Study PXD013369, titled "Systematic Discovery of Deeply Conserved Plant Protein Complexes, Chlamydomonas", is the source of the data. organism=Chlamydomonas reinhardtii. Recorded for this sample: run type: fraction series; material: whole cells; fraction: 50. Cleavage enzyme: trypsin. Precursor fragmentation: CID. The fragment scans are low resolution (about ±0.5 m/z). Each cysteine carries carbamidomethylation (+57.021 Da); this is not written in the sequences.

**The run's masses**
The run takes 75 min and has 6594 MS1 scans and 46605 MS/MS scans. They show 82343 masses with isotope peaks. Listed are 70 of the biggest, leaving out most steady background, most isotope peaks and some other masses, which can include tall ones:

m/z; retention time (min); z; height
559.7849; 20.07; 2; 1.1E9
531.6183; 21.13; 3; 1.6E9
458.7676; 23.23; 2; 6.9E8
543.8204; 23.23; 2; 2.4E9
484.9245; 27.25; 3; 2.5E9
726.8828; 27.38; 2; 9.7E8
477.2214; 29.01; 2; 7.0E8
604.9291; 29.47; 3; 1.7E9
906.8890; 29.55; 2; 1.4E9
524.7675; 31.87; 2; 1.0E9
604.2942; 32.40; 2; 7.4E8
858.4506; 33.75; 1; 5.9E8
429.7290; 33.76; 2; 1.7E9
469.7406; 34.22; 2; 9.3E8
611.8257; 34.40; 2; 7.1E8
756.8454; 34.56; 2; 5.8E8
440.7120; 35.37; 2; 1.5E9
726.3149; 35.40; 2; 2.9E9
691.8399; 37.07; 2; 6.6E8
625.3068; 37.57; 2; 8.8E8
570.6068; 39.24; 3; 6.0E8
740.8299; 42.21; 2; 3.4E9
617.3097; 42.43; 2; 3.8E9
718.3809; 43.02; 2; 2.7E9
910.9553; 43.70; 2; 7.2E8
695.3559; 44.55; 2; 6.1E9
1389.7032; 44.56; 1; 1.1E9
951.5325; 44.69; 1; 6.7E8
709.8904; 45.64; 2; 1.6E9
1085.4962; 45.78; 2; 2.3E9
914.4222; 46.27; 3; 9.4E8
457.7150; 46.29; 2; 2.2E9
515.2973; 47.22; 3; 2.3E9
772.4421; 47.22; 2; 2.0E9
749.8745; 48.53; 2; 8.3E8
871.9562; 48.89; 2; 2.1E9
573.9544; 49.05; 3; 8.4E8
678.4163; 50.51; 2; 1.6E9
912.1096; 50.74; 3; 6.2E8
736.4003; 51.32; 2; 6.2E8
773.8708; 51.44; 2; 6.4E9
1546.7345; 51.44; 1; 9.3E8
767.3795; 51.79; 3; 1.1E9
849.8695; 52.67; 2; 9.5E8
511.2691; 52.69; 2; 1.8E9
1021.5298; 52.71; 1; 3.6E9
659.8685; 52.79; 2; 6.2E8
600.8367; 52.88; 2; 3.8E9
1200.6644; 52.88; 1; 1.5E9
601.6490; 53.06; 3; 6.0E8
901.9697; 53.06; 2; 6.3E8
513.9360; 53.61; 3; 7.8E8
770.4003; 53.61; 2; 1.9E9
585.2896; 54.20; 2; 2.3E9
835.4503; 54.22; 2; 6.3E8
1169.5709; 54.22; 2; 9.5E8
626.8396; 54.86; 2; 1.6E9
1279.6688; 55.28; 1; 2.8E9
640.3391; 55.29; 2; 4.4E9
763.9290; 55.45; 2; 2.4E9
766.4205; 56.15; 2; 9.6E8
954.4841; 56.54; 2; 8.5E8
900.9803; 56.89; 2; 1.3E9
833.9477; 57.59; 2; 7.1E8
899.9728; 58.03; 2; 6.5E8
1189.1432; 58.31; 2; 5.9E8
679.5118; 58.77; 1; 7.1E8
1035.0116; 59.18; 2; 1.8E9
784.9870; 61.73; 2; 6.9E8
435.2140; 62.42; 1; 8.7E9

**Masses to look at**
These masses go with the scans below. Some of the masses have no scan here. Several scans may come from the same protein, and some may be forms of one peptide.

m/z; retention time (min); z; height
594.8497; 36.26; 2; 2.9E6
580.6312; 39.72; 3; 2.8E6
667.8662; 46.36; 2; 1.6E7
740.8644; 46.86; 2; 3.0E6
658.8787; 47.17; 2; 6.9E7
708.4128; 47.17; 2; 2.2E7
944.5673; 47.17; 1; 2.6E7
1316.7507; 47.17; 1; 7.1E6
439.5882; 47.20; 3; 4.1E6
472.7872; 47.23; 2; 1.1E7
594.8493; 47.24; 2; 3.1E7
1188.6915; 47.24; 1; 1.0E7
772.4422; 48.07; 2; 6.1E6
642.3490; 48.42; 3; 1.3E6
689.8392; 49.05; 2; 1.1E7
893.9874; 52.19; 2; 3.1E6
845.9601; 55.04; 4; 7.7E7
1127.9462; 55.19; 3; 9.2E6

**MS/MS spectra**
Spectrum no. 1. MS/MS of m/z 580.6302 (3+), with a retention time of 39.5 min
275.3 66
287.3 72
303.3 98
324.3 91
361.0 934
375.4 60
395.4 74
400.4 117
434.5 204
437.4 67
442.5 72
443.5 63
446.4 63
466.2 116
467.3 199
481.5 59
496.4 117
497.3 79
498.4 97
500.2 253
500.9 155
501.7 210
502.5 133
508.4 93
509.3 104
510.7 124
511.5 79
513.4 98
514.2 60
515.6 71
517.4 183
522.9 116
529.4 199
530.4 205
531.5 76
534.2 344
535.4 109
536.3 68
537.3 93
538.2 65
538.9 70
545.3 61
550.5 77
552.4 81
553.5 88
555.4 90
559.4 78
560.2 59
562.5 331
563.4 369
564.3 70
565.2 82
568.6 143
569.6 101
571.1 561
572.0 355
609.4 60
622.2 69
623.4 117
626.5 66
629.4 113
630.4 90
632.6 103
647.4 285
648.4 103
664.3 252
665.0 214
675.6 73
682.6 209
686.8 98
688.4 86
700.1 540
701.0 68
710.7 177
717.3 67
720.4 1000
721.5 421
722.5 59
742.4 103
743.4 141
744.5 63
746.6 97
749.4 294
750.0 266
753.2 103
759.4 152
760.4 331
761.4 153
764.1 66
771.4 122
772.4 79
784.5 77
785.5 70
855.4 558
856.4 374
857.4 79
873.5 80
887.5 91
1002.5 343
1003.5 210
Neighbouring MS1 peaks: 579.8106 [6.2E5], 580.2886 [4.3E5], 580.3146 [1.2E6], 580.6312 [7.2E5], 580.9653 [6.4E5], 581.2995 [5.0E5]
Putative IDs: {"EIVACTKAFPDAYVR": "very strong, 99%"}
Interpreted peaks: 361.0 y6++; 434.5 y7++; 508.4 y4; 510.7 b9++; 534.2 y9++; 559.4 b10++; 623.4 y5; 664.3 y11++; 700.1 y12++; 720.4 y6; 721.5 y6 isotope; 749.4 y13++; 873.5 b8

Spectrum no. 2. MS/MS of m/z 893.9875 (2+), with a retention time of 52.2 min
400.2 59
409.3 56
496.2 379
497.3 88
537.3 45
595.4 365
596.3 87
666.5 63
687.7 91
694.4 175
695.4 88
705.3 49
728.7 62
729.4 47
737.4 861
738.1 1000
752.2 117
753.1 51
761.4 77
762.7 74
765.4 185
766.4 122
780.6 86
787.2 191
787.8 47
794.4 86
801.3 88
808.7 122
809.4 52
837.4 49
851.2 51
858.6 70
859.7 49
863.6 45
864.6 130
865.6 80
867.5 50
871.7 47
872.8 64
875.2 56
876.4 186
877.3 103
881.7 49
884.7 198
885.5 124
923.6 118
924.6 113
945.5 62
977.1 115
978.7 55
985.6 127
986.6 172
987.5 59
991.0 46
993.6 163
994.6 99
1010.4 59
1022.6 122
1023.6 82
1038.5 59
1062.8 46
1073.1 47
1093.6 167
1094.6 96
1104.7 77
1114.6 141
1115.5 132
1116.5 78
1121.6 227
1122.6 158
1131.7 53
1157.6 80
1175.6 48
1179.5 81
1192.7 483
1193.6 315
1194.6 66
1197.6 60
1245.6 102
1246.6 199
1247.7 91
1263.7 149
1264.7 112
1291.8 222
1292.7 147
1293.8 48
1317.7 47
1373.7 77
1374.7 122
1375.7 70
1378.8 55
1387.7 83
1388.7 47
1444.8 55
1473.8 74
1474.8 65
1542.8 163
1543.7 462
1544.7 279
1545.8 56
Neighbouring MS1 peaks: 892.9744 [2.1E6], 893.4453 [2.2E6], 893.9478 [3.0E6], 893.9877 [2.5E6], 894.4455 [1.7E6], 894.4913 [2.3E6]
Putative IDs: {"VDVPLAAQEVAVVSYAR": "very strong, 99%"}
Interpreted peaks: 409.3 y3; 496.2 y4; 497.3 y4 isotope; 595.4 y5 or b6; 666.5 b7; 694.4 y6; 695.4 y6 isotope; 737.4 y14++; 765.4 y7; 787.2 y15++; 794.4 b8; 864.6 y8; 865.6 y8 isotope; 923.6 b9; 993.6 y9; 994.6 y9 isotope; 1022.6 b10; 1023.6 b10 isotope; 1093.6 b11; 1094.6 b11 isotope; 1104.7 y10-NH3; 1121.6 y10; 1122.6 y10 isotope; 1192.7 y11; 1193.6 y11 isotope; 1246.6 y12-NH3; 1247.7 y12-NH3 isotope; 1263.7 y12; 1264.7 y12 isotope; 1291.8 b13; 1292.7 b13 isotope; 1378.8 b14; 1473.8 y14; 1474.8 y14 isotope

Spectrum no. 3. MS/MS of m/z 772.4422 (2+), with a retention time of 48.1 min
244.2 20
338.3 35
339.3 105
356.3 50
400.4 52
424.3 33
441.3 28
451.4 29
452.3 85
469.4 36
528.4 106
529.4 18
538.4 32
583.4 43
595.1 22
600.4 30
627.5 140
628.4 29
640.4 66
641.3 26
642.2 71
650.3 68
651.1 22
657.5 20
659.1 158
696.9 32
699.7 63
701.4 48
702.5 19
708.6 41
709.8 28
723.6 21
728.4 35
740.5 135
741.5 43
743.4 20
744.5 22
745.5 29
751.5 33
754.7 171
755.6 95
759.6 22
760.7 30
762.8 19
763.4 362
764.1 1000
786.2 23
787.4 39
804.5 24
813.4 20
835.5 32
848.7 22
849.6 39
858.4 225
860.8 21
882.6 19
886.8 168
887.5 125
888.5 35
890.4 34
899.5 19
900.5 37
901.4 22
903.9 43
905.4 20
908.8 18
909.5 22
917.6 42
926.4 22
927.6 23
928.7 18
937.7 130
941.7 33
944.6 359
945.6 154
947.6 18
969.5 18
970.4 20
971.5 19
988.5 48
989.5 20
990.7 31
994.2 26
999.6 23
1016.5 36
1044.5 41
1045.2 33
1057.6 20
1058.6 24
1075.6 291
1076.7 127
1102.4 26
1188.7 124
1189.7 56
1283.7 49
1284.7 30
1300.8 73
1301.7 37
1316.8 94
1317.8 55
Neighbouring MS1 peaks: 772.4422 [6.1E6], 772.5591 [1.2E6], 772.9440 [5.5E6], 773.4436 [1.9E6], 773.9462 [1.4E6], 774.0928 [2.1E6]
Putative IDs: {"QVQIMGFLVQRPK": "very strong, 99%"}
Interpreted peaks: 244.2 y2; 338.3 b3-H2O; 339.3 b3-NH3; 356.3 b3; 400.4 y3; 441.3 a4; 451.4 b4-H2O; 452.3 b4-NH3; 469.4 b4; 528.4 y4; 529.4 y4 isotope; 583.4 b5-NH3; 600.4 b5; 627.5 y5; 628.4 y5 isotope; 640.4 b6-NH3; 641.3 b6-NH3 isotope; 657.5 b6; 659.1 y11++; 723.6 y6-NH3; 740.5 y6; 741.5 y6 isotope; 763.4 prec-H2O++; 787.4 b7-NH3; 804.5 b7; 899.5 b8-H2O; 900.5 b8-NH3; 901.4 b8-NH3 isotope; 917.6 b8; 927.6 y8-NH3; 944.6 y8; 945.6 y8 isotope; 999.6 b9-NH3; 1016.5 b9; 1057.6 y9-H2O; 1075.6 y9; 1076.7 y9 isotope; 1188.7 y10; 1189.7 y10 isotope; 1283.7 b11-NH3; 1284.7 b11-NH3 isotope; 1300.8 b11; 1301.7 b11 isotope; 1316.8 y11; 1317.8 y11 isotope

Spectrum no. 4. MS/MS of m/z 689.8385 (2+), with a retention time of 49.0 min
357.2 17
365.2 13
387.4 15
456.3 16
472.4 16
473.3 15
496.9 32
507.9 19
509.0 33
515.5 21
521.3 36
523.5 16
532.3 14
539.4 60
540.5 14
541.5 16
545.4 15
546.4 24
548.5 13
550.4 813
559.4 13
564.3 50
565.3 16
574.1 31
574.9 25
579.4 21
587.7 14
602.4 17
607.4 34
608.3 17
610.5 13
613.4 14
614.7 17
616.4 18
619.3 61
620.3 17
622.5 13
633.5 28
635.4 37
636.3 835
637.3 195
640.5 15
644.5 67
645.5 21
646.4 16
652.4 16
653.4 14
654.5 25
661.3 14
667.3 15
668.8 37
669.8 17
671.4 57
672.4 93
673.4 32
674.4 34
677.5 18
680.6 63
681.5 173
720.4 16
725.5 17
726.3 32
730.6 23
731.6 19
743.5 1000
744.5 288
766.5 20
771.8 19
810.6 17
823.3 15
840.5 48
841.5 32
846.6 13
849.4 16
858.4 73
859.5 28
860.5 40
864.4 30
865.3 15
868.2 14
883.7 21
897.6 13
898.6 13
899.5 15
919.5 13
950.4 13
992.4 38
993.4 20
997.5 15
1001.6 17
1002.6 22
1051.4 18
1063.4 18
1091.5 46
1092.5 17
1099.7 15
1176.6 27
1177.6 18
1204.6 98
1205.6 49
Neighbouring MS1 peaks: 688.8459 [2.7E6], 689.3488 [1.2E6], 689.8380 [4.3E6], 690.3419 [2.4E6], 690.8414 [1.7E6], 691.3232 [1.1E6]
Putative IDs: {"FGCRDPMQVLR": "very strong, 99%"}
Interpreted peaks: 515.5 y4; 521.3 b4; 619.3 b5-NH3; 620.3 b5-NH3 isotope; 636.3 b5; 637.3 b5 isotope; 726.3 y6-NH3; 743.5 y6; 744.5 y6 isotope; 840.5 y7-H2O; 858.4 y7; 859.5 y7 isotope; 864.4 b7; 865.3 b7 isotope; 992.4 b8; 993.4 b8 isotope; 1091.5 b9; 1092.5 b9 isotope; 1176.6 a10; 1204.6 b10; 1205.6 b10 isotope

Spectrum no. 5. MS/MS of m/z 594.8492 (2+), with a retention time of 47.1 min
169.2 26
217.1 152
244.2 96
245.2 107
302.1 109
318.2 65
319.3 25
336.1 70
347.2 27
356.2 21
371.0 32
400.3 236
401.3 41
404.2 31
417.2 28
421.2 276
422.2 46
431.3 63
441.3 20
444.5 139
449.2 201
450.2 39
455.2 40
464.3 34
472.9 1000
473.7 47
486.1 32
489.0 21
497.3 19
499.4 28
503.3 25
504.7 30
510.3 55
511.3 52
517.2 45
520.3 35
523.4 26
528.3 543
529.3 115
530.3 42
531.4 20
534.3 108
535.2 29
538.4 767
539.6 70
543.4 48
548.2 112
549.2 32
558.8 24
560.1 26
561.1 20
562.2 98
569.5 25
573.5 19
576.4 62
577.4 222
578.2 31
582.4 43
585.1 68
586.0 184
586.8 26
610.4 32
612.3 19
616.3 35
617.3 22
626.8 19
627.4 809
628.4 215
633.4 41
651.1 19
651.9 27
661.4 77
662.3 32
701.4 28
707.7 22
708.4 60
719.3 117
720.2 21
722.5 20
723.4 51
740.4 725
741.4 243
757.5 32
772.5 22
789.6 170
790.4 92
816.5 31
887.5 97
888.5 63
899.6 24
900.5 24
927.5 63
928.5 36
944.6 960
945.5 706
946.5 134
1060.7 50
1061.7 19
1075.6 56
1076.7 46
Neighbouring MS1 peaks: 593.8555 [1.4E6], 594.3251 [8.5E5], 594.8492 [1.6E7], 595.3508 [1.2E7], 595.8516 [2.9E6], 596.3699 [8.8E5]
Relative to scan 3, this peptide measures about 355.19 Da lighter. Recurring here: that scan's y2, y3, y4, y5, y6, y8 and y9. Shifted by that mass: that scan's b5 to 245.2 (b2 here), b6 to 302.1 (b3 here), b7 to 449.2 (b4 here), b8 to 562.2 (b5 here), b9 to 661.4 (b6 here).
Putative IDs: {"IMGFLVQRPK": "very strong, 99%"}
Interpreted peaks: 217.1 a2; 244.2 y2; 245.2 b2; 302.1 b3; 400.3 y3; 401.3 y3 isotope; 421.2 a4; 431.3 b4-H2O; 444.5 y7++; 449.2 b4; 450.2 b4 isotope; 472.9 y8++; 510.3 y4-H2O; 528.3 y4; 529.3 y4 isotope; 534.3 a5; 538.4 y9++; 562.2 b5; 586.0 prec-H2O++; 610.4 y5-NH3; 627.4 y5; 628.4 y5 isotope; 661.4 b6; 662.3 b6 isotope; 723.4 y6-NH3; 740.4 y6; 741.4 y6 isotope; 887.5 y7; 888.5 y7 isotope; 944.6 y8; 1075.6 y9; 1076.7 y9 isotope

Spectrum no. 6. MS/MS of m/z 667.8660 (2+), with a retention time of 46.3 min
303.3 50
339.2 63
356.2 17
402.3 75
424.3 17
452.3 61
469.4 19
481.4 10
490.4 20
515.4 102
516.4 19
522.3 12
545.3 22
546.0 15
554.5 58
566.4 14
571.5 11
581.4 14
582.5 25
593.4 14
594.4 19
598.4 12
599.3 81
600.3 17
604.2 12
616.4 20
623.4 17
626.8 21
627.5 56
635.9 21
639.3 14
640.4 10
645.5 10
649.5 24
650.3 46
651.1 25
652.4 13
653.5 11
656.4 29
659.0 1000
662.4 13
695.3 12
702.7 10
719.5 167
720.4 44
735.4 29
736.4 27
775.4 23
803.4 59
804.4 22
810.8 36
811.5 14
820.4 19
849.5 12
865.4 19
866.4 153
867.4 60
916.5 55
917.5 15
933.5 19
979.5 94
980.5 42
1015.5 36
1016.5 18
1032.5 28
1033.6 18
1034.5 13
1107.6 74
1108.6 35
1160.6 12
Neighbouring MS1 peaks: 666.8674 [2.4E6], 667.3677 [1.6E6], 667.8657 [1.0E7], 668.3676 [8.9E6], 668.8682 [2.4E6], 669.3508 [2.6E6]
Relative to scan 3, the neutral mass is about 209.15 Da lighter. Moved by the same mass, divided by the ion's charge: that scan's y9 to 866.4 (y7 here), y10 to 979.5 (y8 here), y11 to 1107.6 (y9 here), y11++ to 554.5 (y9++ here).
Putative IDs: {"QVQIM[+15.9949]GFLVQR": "very strong, 99%"}
Interpreted peaks: 303.3 y2; 339.2 b3-NH3; 402.3 y3; 452.3 b4-NH3; 515.4 y4; 516.4 y4 isotope; 554.5 y9++; 599.3 b5-NH3; 600.3 b5-NH3 isotope; 616.4 b5; 656.4 b6-NH3; 659.0 prec-H2O++; 719.5 y6; 720.4 y6 isotope; 803.4 b7-NH3; 804.4 b7-NH3 isotope; 866.4 y7; 867.4 y7 isotope; 916.5 b8-NH3; 917.5 b8-NH3 isotope; 979.5 y8; 980.5 y8 isotope; 1015.5 b9-NH3; 1016.5 b9-NH3 isotope; 1032.5 b9; 1033.6 b9 isotope; 1107.6 y9; 1108.6 y9 isotope

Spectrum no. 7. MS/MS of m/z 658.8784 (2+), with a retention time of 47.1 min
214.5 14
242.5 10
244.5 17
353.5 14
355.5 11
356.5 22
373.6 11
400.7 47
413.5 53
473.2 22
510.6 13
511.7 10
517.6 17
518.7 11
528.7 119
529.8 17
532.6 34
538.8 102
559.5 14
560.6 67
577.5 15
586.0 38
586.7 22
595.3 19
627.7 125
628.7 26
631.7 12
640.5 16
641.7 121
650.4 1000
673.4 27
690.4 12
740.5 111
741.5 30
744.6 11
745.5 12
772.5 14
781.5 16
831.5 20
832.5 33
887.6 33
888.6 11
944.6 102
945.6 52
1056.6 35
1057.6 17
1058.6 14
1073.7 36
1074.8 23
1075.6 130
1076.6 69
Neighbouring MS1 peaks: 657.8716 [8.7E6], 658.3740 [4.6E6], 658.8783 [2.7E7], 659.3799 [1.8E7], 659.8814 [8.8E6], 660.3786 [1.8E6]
Compared with scan 5, this peptide measures about 128.06 Da heavier. Shared peaks include that scan's y5, y6, y7, y8, y9 and y9++. Moved by the same mass: scan 5's b5 to 690.4 (b6 here).
Putative IDs: {"QIMGFLVQRPK": "very strong, 99%"}
Interpreted peaks: 538.8 y9++; 627.7 y5; 628.7 y5 isotope; 673.4 b6-NH3; 690.4 b6; 740.5 y6; 741.5 y6 isotope; 887.6 y7; 888.6 y7 isotope; 944.6 y8; 945.6 y8 isotope; 1056.6 b9-NH3; 1057.6 b9-NH3 isotope; 1073.7 b9; 1074.8 b9 isotope; 1075.6 y9; 1076.6 y9 isotope

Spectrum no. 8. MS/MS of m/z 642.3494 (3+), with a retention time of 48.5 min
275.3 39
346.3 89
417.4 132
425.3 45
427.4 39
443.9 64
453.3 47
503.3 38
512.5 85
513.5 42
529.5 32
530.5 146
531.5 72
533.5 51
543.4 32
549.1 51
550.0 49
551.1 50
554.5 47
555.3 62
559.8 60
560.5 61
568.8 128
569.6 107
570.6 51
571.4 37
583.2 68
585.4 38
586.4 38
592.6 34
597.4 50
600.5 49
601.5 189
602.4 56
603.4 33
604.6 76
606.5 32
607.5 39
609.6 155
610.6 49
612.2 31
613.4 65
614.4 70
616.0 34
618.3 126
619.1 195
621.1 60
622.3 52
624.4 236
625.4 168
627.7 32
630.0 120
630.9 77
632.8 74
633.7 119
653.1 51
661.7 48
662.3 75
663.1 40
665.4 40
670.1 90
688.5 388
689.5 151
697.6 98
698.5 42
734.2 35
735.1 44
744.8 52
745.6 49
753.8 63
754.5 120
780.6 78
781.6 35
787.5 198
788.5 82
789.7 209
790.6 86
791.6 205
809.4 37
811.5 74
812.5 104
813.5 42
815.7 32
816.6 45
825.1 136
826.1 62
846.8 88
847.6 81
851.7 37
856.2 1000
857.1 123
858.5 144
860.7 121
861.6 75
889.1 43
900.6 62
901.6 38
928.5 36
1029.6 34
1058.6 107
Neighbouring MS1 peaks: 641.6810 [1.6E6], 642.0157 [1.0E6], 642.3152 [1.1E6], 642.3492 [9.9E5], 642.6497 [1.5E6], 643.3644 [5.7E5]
Putative IDs: {"GHVAAGATTQELVSALAAAGK picked at isotope +2": "very strong, 99%"}
Interpreted peaks: 275.3 y3; 346.3 y4; 417.4 y5; 512.5 b11++; 530.5 y6; 568.8 b12++; 601.5 y7; 602.4 y7 isotope; 609.6 b13-H2O++; 618.3 b13++; 630.0 y13++; 665.4 b8; 688.5 y8; 689.5 y8 isotope; 697.6 b15++; 787.5 y9; 788.5 y9 isotope; 789.7 b17++; 825.1 b18++; 856.2 y19-H2O++; 860.7 b19++; 900.6 y10; 901.6 y10 isotope; 1029.6 y11

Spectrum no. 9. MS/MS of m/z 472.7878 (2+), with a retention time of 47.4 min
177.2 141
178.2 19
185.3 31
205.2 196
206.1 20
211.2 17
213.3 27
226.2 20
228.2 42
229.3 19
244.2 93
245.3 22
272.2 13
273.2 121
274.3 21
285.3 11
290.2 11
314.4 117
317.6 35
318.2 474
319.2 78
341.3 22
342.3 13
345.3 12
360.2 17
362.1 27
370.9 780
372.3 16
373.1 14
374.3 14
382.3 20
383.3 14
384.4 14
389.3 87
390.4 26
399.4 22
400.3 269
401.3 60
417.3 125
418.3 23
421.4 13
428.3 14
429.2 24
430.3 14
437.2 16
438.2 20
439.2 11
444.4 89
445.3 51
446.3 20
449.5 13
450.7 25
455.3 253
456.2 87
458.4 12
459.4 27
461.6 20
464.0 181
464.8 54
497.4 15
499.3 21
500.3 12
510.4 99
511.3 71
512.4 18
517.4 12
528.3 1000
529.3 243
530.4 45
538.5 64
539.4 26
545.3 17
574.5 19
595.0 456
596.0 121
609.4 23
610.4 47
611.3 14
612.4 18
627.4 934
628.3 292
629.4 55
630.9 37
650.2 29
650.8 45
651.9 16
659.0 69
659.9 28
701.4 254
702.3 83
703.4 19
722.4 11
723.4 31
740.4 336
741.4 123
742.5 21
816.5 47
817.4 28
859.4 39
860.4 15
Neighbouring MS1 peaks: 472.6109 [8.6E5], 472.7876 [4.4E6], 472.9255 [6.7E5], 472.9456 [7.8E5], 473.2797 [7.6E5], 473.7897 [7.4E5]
Compared with scan 5, the neutral mass is about 244.12 Da lighter. The two peak together, so the shorter may have broken off the longer in the ion source. Recurring here: scan 5's y2, y3, y4, y5, y6 and y7++. Moved by the same mass: scan 5's b4 to 205.2 (b2 here), b5 to 318.2 (b3 here), b6 to 417.3 (b4 here).
Putative IDs: {"GFLVQRPK": "very strong, 99%"}
Interpreted peaks: 177.2 a2; 205.2 b2; 244.2 y2; 314.4 y5++; 318.2 b3; 370.9 y6++; 382.3 y3-H2O; 389.3 a4; 400.3 y3; 401.3 y3 isotope; 417.3 b4; 418.3 b4 isotope; 444.4 y7++; 464.0 prec-H2O++; 510.4 y4-H2O; 528.3 y4; 529.3 y4 isotope; 609.4 y5-H2O; 610.4 y5-NH3; 611.3 y5-NH3 isotope; 627.4 y5; 628.3 y5 isotope; 701.4 b6; 702.3 b6 isotope; 740.4 y6; 741.4 y6 isotope

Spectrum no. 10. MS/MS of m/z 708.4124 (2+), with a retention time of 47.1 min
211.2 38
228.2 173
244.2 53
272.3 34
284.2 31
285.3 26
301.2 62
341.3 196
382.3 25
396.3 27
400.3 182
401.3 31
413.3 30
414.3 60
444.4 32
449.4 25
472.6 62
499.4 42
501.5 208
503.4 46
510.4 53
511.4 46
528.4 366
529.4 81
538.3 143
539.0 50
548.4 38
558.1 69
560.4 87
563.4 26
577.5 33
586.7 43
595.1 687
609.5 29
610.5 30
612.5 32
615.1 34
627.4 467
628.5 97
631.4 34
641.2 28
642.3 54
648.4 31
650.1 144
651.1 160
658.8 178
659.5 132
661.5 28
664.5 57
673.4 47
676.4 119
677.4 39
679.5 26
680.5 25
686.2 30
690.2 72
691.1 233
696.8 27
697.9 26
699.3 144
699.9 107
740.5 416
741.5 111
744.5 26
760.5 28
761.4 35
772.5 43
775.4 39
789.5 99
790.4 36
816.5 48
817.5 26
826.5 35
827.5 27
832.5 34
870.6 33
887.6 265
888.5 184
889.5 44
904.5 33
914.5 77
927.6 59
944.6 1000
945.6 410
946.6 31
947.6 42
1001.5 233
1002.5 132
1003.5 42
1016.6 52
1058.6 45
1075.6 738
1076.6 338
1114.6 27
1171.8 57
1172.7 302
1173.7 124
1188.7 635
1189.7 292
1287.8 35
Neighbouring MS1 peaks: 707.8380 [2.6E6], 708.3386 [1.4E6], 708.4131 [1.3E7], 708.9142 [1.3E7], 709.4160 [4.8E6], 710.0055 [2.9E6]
Relative to scan 7, the neutral mass is about 99.07 Da heavier. The two peak together, so the shorter may have broken off the longer in the ion source. The peaks in common include that scan's y5, y6, y7, y8, y9 and y9++. Moved by the same mass: that scan's b6 to 789.5 (b7 here), b9 to 1172.7 (b10 here).
Putative IDs: {"VQIMGFLVQRPK": "very strong, 99%"}
Interpreted peaks: 211.2 b2-NH3; 228.2 b2; 244.2 y2; 341.3 b3; 382.3 y3-H2O; 400.3 y3; 401.3 y3 isotope; 501.5 a5; 510.4 y4-H2O; 528.4 y4; 538.3 y9++; 595.1 y10++; 609.5 y5-H2O; 610.5 y5-NH3; 627.4 y5; 628.5 y5 isotope; 648.4 a6; 658.8 y11++; 676.4 b6; 677.4 b6 isotope; 699.3 prec-H2O++; 740.5 y6; 741.5 y6 isotope; 772.5 b7-NH3; 789.5 b7; 790.4 b7 isotope; 887.6 y7; 927.6 y8-NH3; 944.6 y8; 945.6 y8 isotope; 1016.6 b9; 1058.6 y9-NH3; 1075.6 y9; 1076.6 y9 isotope; 1172.7 b10; 1173.7 b10 isotope; 1188.7 y10; 1189.7 y10 isotope

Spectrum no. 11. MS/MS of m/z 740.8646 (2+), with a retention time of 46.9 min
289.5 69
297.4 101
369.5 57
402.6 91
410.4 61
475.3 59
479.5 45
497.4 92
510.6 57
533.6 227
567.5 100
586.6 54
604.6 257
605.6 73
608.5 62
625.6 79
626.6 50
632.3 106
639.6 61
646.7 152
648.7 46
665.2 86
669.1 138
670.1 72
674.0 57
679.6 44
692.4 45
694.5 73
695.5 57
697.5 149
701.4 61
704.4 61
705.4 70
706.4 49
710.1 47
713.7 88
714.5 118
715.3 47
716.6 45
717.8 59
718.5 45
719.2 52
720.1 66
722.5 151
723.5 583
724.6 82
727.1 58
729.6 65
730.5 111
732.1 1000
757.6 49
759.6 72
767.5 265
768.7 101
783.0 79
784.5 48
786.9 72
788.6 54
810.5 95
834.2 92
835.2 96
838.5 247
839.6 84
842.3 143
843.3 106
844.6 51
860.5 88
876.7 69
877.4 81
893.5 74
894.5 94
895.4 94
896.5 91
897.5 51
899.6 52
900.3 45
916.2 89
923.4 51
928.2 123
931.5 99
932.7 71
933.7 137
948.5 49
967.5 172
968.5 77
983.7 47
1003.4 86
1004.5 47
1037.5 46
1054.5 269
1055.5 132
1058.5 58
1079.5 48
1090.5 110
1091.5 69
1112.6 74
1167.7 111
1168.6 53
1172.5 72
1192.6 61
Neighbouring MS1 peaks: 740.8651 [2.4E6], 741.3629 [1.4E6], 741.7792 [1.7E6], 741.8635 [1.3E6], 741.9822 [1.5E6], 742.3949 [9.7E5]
Putative IDs: {"QGQLSEAYAMLNR": "very strong, 99%"}
Interpreted peaks: 289.5 y2; 297.4 b3-NH3; 402.6 y3; 410.4 b4-NH3; 497.4 b5-NH3; 533.6 y4; 604.6 y5; 605.6 y5 isotope; 697.5 b7-NH3; 714.5 b7; 715.3 b7 isotope; 732.1 prec-H2O++; 767.5 y6; 768.7 y6 isotope; 838.5 y7; 839.6 y7 isotope; 860.5 b8-NH3; 877.4 b8; 931.5 b9-NH3; 932.7 b9-NH3 isotope; 948.5 b9; 967.5 y8; 968.5 y8 isotope; 1054.5 y9; 1055.5 y9 isotope; 1079.5 b10; 1167.7 y10; 1168.6 y10 isotope; 1192.6 b11

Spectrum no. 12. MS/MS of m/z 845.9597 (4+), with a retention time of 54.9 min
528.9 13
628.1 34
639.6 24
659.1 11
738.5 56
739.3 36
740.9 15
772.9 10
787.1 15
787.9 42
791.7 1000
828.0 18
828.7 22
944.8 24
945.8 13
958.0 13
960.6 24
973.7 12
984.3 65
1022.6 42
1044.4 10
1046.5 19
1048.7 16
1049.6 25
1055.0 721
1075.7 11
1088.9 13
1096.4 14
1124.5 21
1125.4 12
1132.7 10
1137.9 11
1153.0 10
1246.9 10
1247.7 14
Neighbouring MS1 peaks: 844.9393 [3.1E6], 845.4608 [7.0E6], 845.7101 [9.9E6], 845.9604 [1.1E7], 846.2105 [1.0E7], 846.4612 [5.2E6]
Putative IDs: {"AFPDAYVRLVAFDNQKQVQIMGFLVQRPK picked at isotope +2": "very weak, 30%", "AFPDAYVRLVAFDN[+0.9840]QKQVQIMGFLVQRPK picked at isotope +1": "very weak, 20%", "AFPDAYVRLVAFDNQKQ[+0.9840]VQIMGFLVQRPK picked at isotope +1": "very weak, 15%", "AFPDAYVRLVAFDNQKQVQ[+0.9840]IMGFLVQRPK picked at isotope +1": "very weak, 10%"}
Interpreted peaks (top candidate): 944.8 y8; 945.8 y8 isotope; 1124.5 y19++

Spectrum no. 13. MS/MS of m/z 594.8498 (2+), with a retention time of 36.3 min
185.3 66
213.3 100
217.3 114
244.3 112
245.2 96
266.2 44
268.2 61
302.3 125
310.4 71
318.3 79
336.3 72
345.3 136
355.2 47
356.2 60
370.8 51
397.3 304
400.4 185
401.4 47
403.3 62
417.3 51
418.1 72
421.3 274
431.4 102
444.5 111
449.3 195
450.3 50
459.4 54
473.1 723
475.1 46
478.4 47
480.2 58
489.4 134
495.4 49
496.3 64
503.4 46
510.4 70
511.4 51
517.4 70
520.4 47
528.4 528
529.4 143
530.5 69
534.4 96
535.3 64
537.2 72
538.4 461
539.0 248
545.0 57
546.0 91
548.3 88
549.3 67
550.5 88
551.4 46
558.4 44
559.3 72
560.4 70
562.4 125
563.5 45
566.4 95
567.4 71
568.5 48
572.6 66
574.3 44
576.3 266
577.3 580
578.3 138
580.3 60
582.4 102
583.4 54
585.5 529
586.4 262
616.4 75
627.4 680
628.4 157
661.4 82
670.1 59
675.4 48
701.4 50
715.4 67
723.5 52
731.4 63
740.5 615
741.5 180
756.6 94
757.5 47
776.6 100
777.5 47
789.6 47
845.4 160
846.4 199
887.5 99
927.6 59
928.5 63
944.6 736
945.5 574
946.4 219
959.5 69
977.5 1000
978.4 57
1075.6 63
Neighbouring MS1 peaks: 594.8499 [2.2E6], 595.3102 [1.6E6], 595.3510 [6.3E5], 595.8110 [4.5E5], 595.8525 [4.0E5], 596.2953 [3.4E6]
Same precursor as scan 5, but 11 min earlier. The peaks in common include that scan's y5, y6, y7, y7++, y8, y8++, y9 and y9++.
Putative IDs: {"IMGFLVQRPK": "very strong, 99%"}
Interpreted peaks: 217.3 a2; 244.3 y2; 302.3 b3; 370.8 y6++; 400.4 y3; 401.4 y3 isotope; 421.3 a4; 431.4 b4-H2O; 444.5 y7++; 449.3 b4; 450.3 b4 isotope; 473.1 y8++; 510.4 y4-H2O; 528.4 y4; 529.4 y4 isotope; 534.4 a5; 538.4 y9++; 562.4 b5; 563.5 b5 isotope; 585.5 prec-H2O++; 627.4 y5; 628.4 y5 isotope; 661.4 b6; 723.5 y6-NH3; 740.5 y6; 741.5 y6 isotope; 789.6 b7; 887.5 y7; 928.5 b8-NH3; 944.6 y8; 1075.6 y9

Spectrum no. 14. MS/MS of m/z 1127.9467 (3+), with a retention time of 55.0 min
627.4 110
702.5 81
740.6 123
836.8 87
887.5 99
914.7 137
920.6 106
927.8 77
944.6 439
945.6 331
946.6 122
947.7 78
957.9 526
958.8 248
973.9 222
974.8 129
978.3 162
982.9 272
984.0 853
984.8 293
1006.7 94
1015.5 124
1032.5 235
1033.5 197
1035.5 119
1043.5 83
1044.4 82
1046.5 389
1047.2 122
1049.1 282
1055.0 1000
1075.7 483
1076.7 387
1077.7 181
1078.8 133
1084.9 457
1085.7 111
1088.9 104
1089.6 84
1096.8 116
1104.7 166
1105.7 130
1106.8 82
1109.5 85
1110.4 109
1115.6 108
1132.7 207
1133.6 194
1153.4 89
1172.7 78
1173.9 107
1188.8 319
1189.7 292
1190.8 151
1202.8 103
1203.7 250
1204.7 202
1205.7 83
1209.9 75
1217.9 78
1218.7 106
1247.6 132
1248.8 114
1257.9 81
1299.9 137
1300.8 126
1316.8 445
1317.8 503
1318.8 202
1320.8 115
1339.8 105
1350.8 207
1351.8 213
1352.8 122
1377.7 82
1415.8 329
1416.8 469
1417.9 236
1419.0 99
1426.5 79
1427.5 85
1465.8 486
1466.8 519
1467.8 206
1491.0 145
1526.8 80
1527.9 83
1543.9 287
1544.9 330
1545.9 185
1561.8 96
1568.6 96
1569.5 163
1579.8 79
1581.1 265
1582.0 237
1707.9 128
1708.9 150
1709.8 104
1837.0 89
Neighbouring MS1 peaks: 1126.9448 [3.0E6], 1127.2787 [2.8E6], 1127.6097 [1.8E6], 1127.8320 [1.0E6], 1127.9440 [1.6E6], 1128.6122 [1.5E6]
Putative IDs: {"AFPDAYVRLVAFDNQ[+0.9840]KQVQIMGFLVQRPK picked at isotope +2": "weak, 45%", "AFPDAYVRLVAFDNQKQ[+0.9840]VQIMGFLVQRPK picked at isotope +2": "very weak, 20%", "AFPDAYVRLVAFDN[+0.9840]QKQVQIMGFLVQRPK picked at isotope +2": "very weak, 15%"}
Interpreted peaks (top candidate): 627.4 y5; 740.6 y6; 836.8 y14++; 887.5 y7; 920.6 b8; 927.8 y8-NH3; 944.6 y8; 945.6 y8 isotope; 957.9 y16++; 984.0 y25+++; 1046.5 b27+++; 1055.0 y27+++; 1075.7 y9; 1076.7 y9 isotope; 1096.8 b19++; 1104.7 a10; 1115.6 b10-NH3 or y19-H2O++; 1132.7 b10; 1153.4 b20++; 1188.8 y10; 1189.7 y10 isotope; 1203.7 b11; 1204.7 b11 isotope; 1209.9 b21-H2O++; 1218.7 b21++; 1316.8 y11; 1320.8 b23++; 1350.8 b12; 1351.8 b12 isotope; 1415.8 y12; 1465.8 b13; 1491.0 b26++; 1543.9 y13; 1544.9 y13 isotope; 1561.8 b14-H2O; 1579.8 b14; 1708.9 b15; 1709.8 b15 isotope; 1837.0 b16

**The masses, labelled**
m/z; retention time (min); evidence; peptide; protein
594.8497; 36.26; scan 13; IMGFLVQRPK; RBCS2 (or a close relative)
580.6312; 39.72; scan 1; EIVACTKAFPDAYVR; RBCS2 (or a close relative)
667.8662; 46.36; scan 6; QVQIM[+15.9949]GFLVQR; RBCS2 (or a close relative)
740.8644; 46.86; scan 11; QGQLSEAYAMLNR; Pentacotripeptide-repeat region of PRORP domain-containing protein (A0A2K3E6H0)
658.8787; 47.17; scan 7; QIMGFLVQRPK; RBCS2 (or a close relative)
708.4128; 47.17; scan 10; VQIMGFLVQRPK; RBCS2 (or a close relative)
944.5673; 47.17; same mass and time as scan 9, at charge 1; GFLVQRPK; RBCS2 (or a close relative)
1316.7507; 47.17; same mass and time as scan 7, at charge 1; QIMGFLVQRPK; RBCS2 (or a close relative)
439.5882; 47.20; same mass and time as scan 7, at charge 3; QIMGFLVQRPK; RBCS2 (or a close relative)
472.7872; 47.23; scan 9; GFLVQRPK; RBCS2 (or a close relative)
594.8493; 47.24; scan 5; IMGFLVQRPK; RBCS2 (or a close relative)
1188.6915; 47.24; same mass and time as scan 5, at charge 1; IMGFLVQRPK; RBCS2 (or a close relative)
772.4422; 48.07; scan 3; QVQIMGFLVQRPK; RBCS2 (or a close relative)
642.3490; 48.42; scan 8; GHVAAGATTQELVSALAAAGK picked at isotope +2; Pentacotripeptide-repeat region of PRORP domain-containing protein (A0A2K3E6H0)
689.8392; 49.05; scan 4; FGCRDPMQVLR; RBCS2 (or a close relative)
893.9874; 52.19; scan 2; VDVPLAAQEVAVVSYAR; Pentacotripeptide-repeat region of PRORP domain-containing protein (A0A2K3E6H0)
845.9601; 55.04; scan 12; AFPDAYVRLVAFDNQKQVQIMGFLVQRPK picked at isotope +2 (only a guess); RBCS2 (or a close relative), if the peptide is right
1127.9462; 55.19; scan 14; AFPDAYVRLVAFDNQ[+0.9840]KQVQIMGFLVQRPK picked at isotope +2 (only a guess); RBCS2 (or a close relative), if the peptide is right

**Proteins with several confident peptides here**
- Scans 1, 3, 4, 5, 6, 7, 9, 10 and 13: 8 peptides of Ribulose bisphosphate carboxylase small subunit, chloroplastic 2 (RBCS2, P08475). These scans cover residues 126-151 and 160-172 of its 185 residues. Each could also come from a close relative. Scans 12 and 14 may belong here too.
- Scans 2, 8 and 11: 3 peptides of Pentacotripeptide-repeat region of PRORP domain-containing protein (CHLRE_01g026200v5, A0A2K3E6H0). These scans cover residues 9-25, 43-63 and 99-111 of its 150 residues.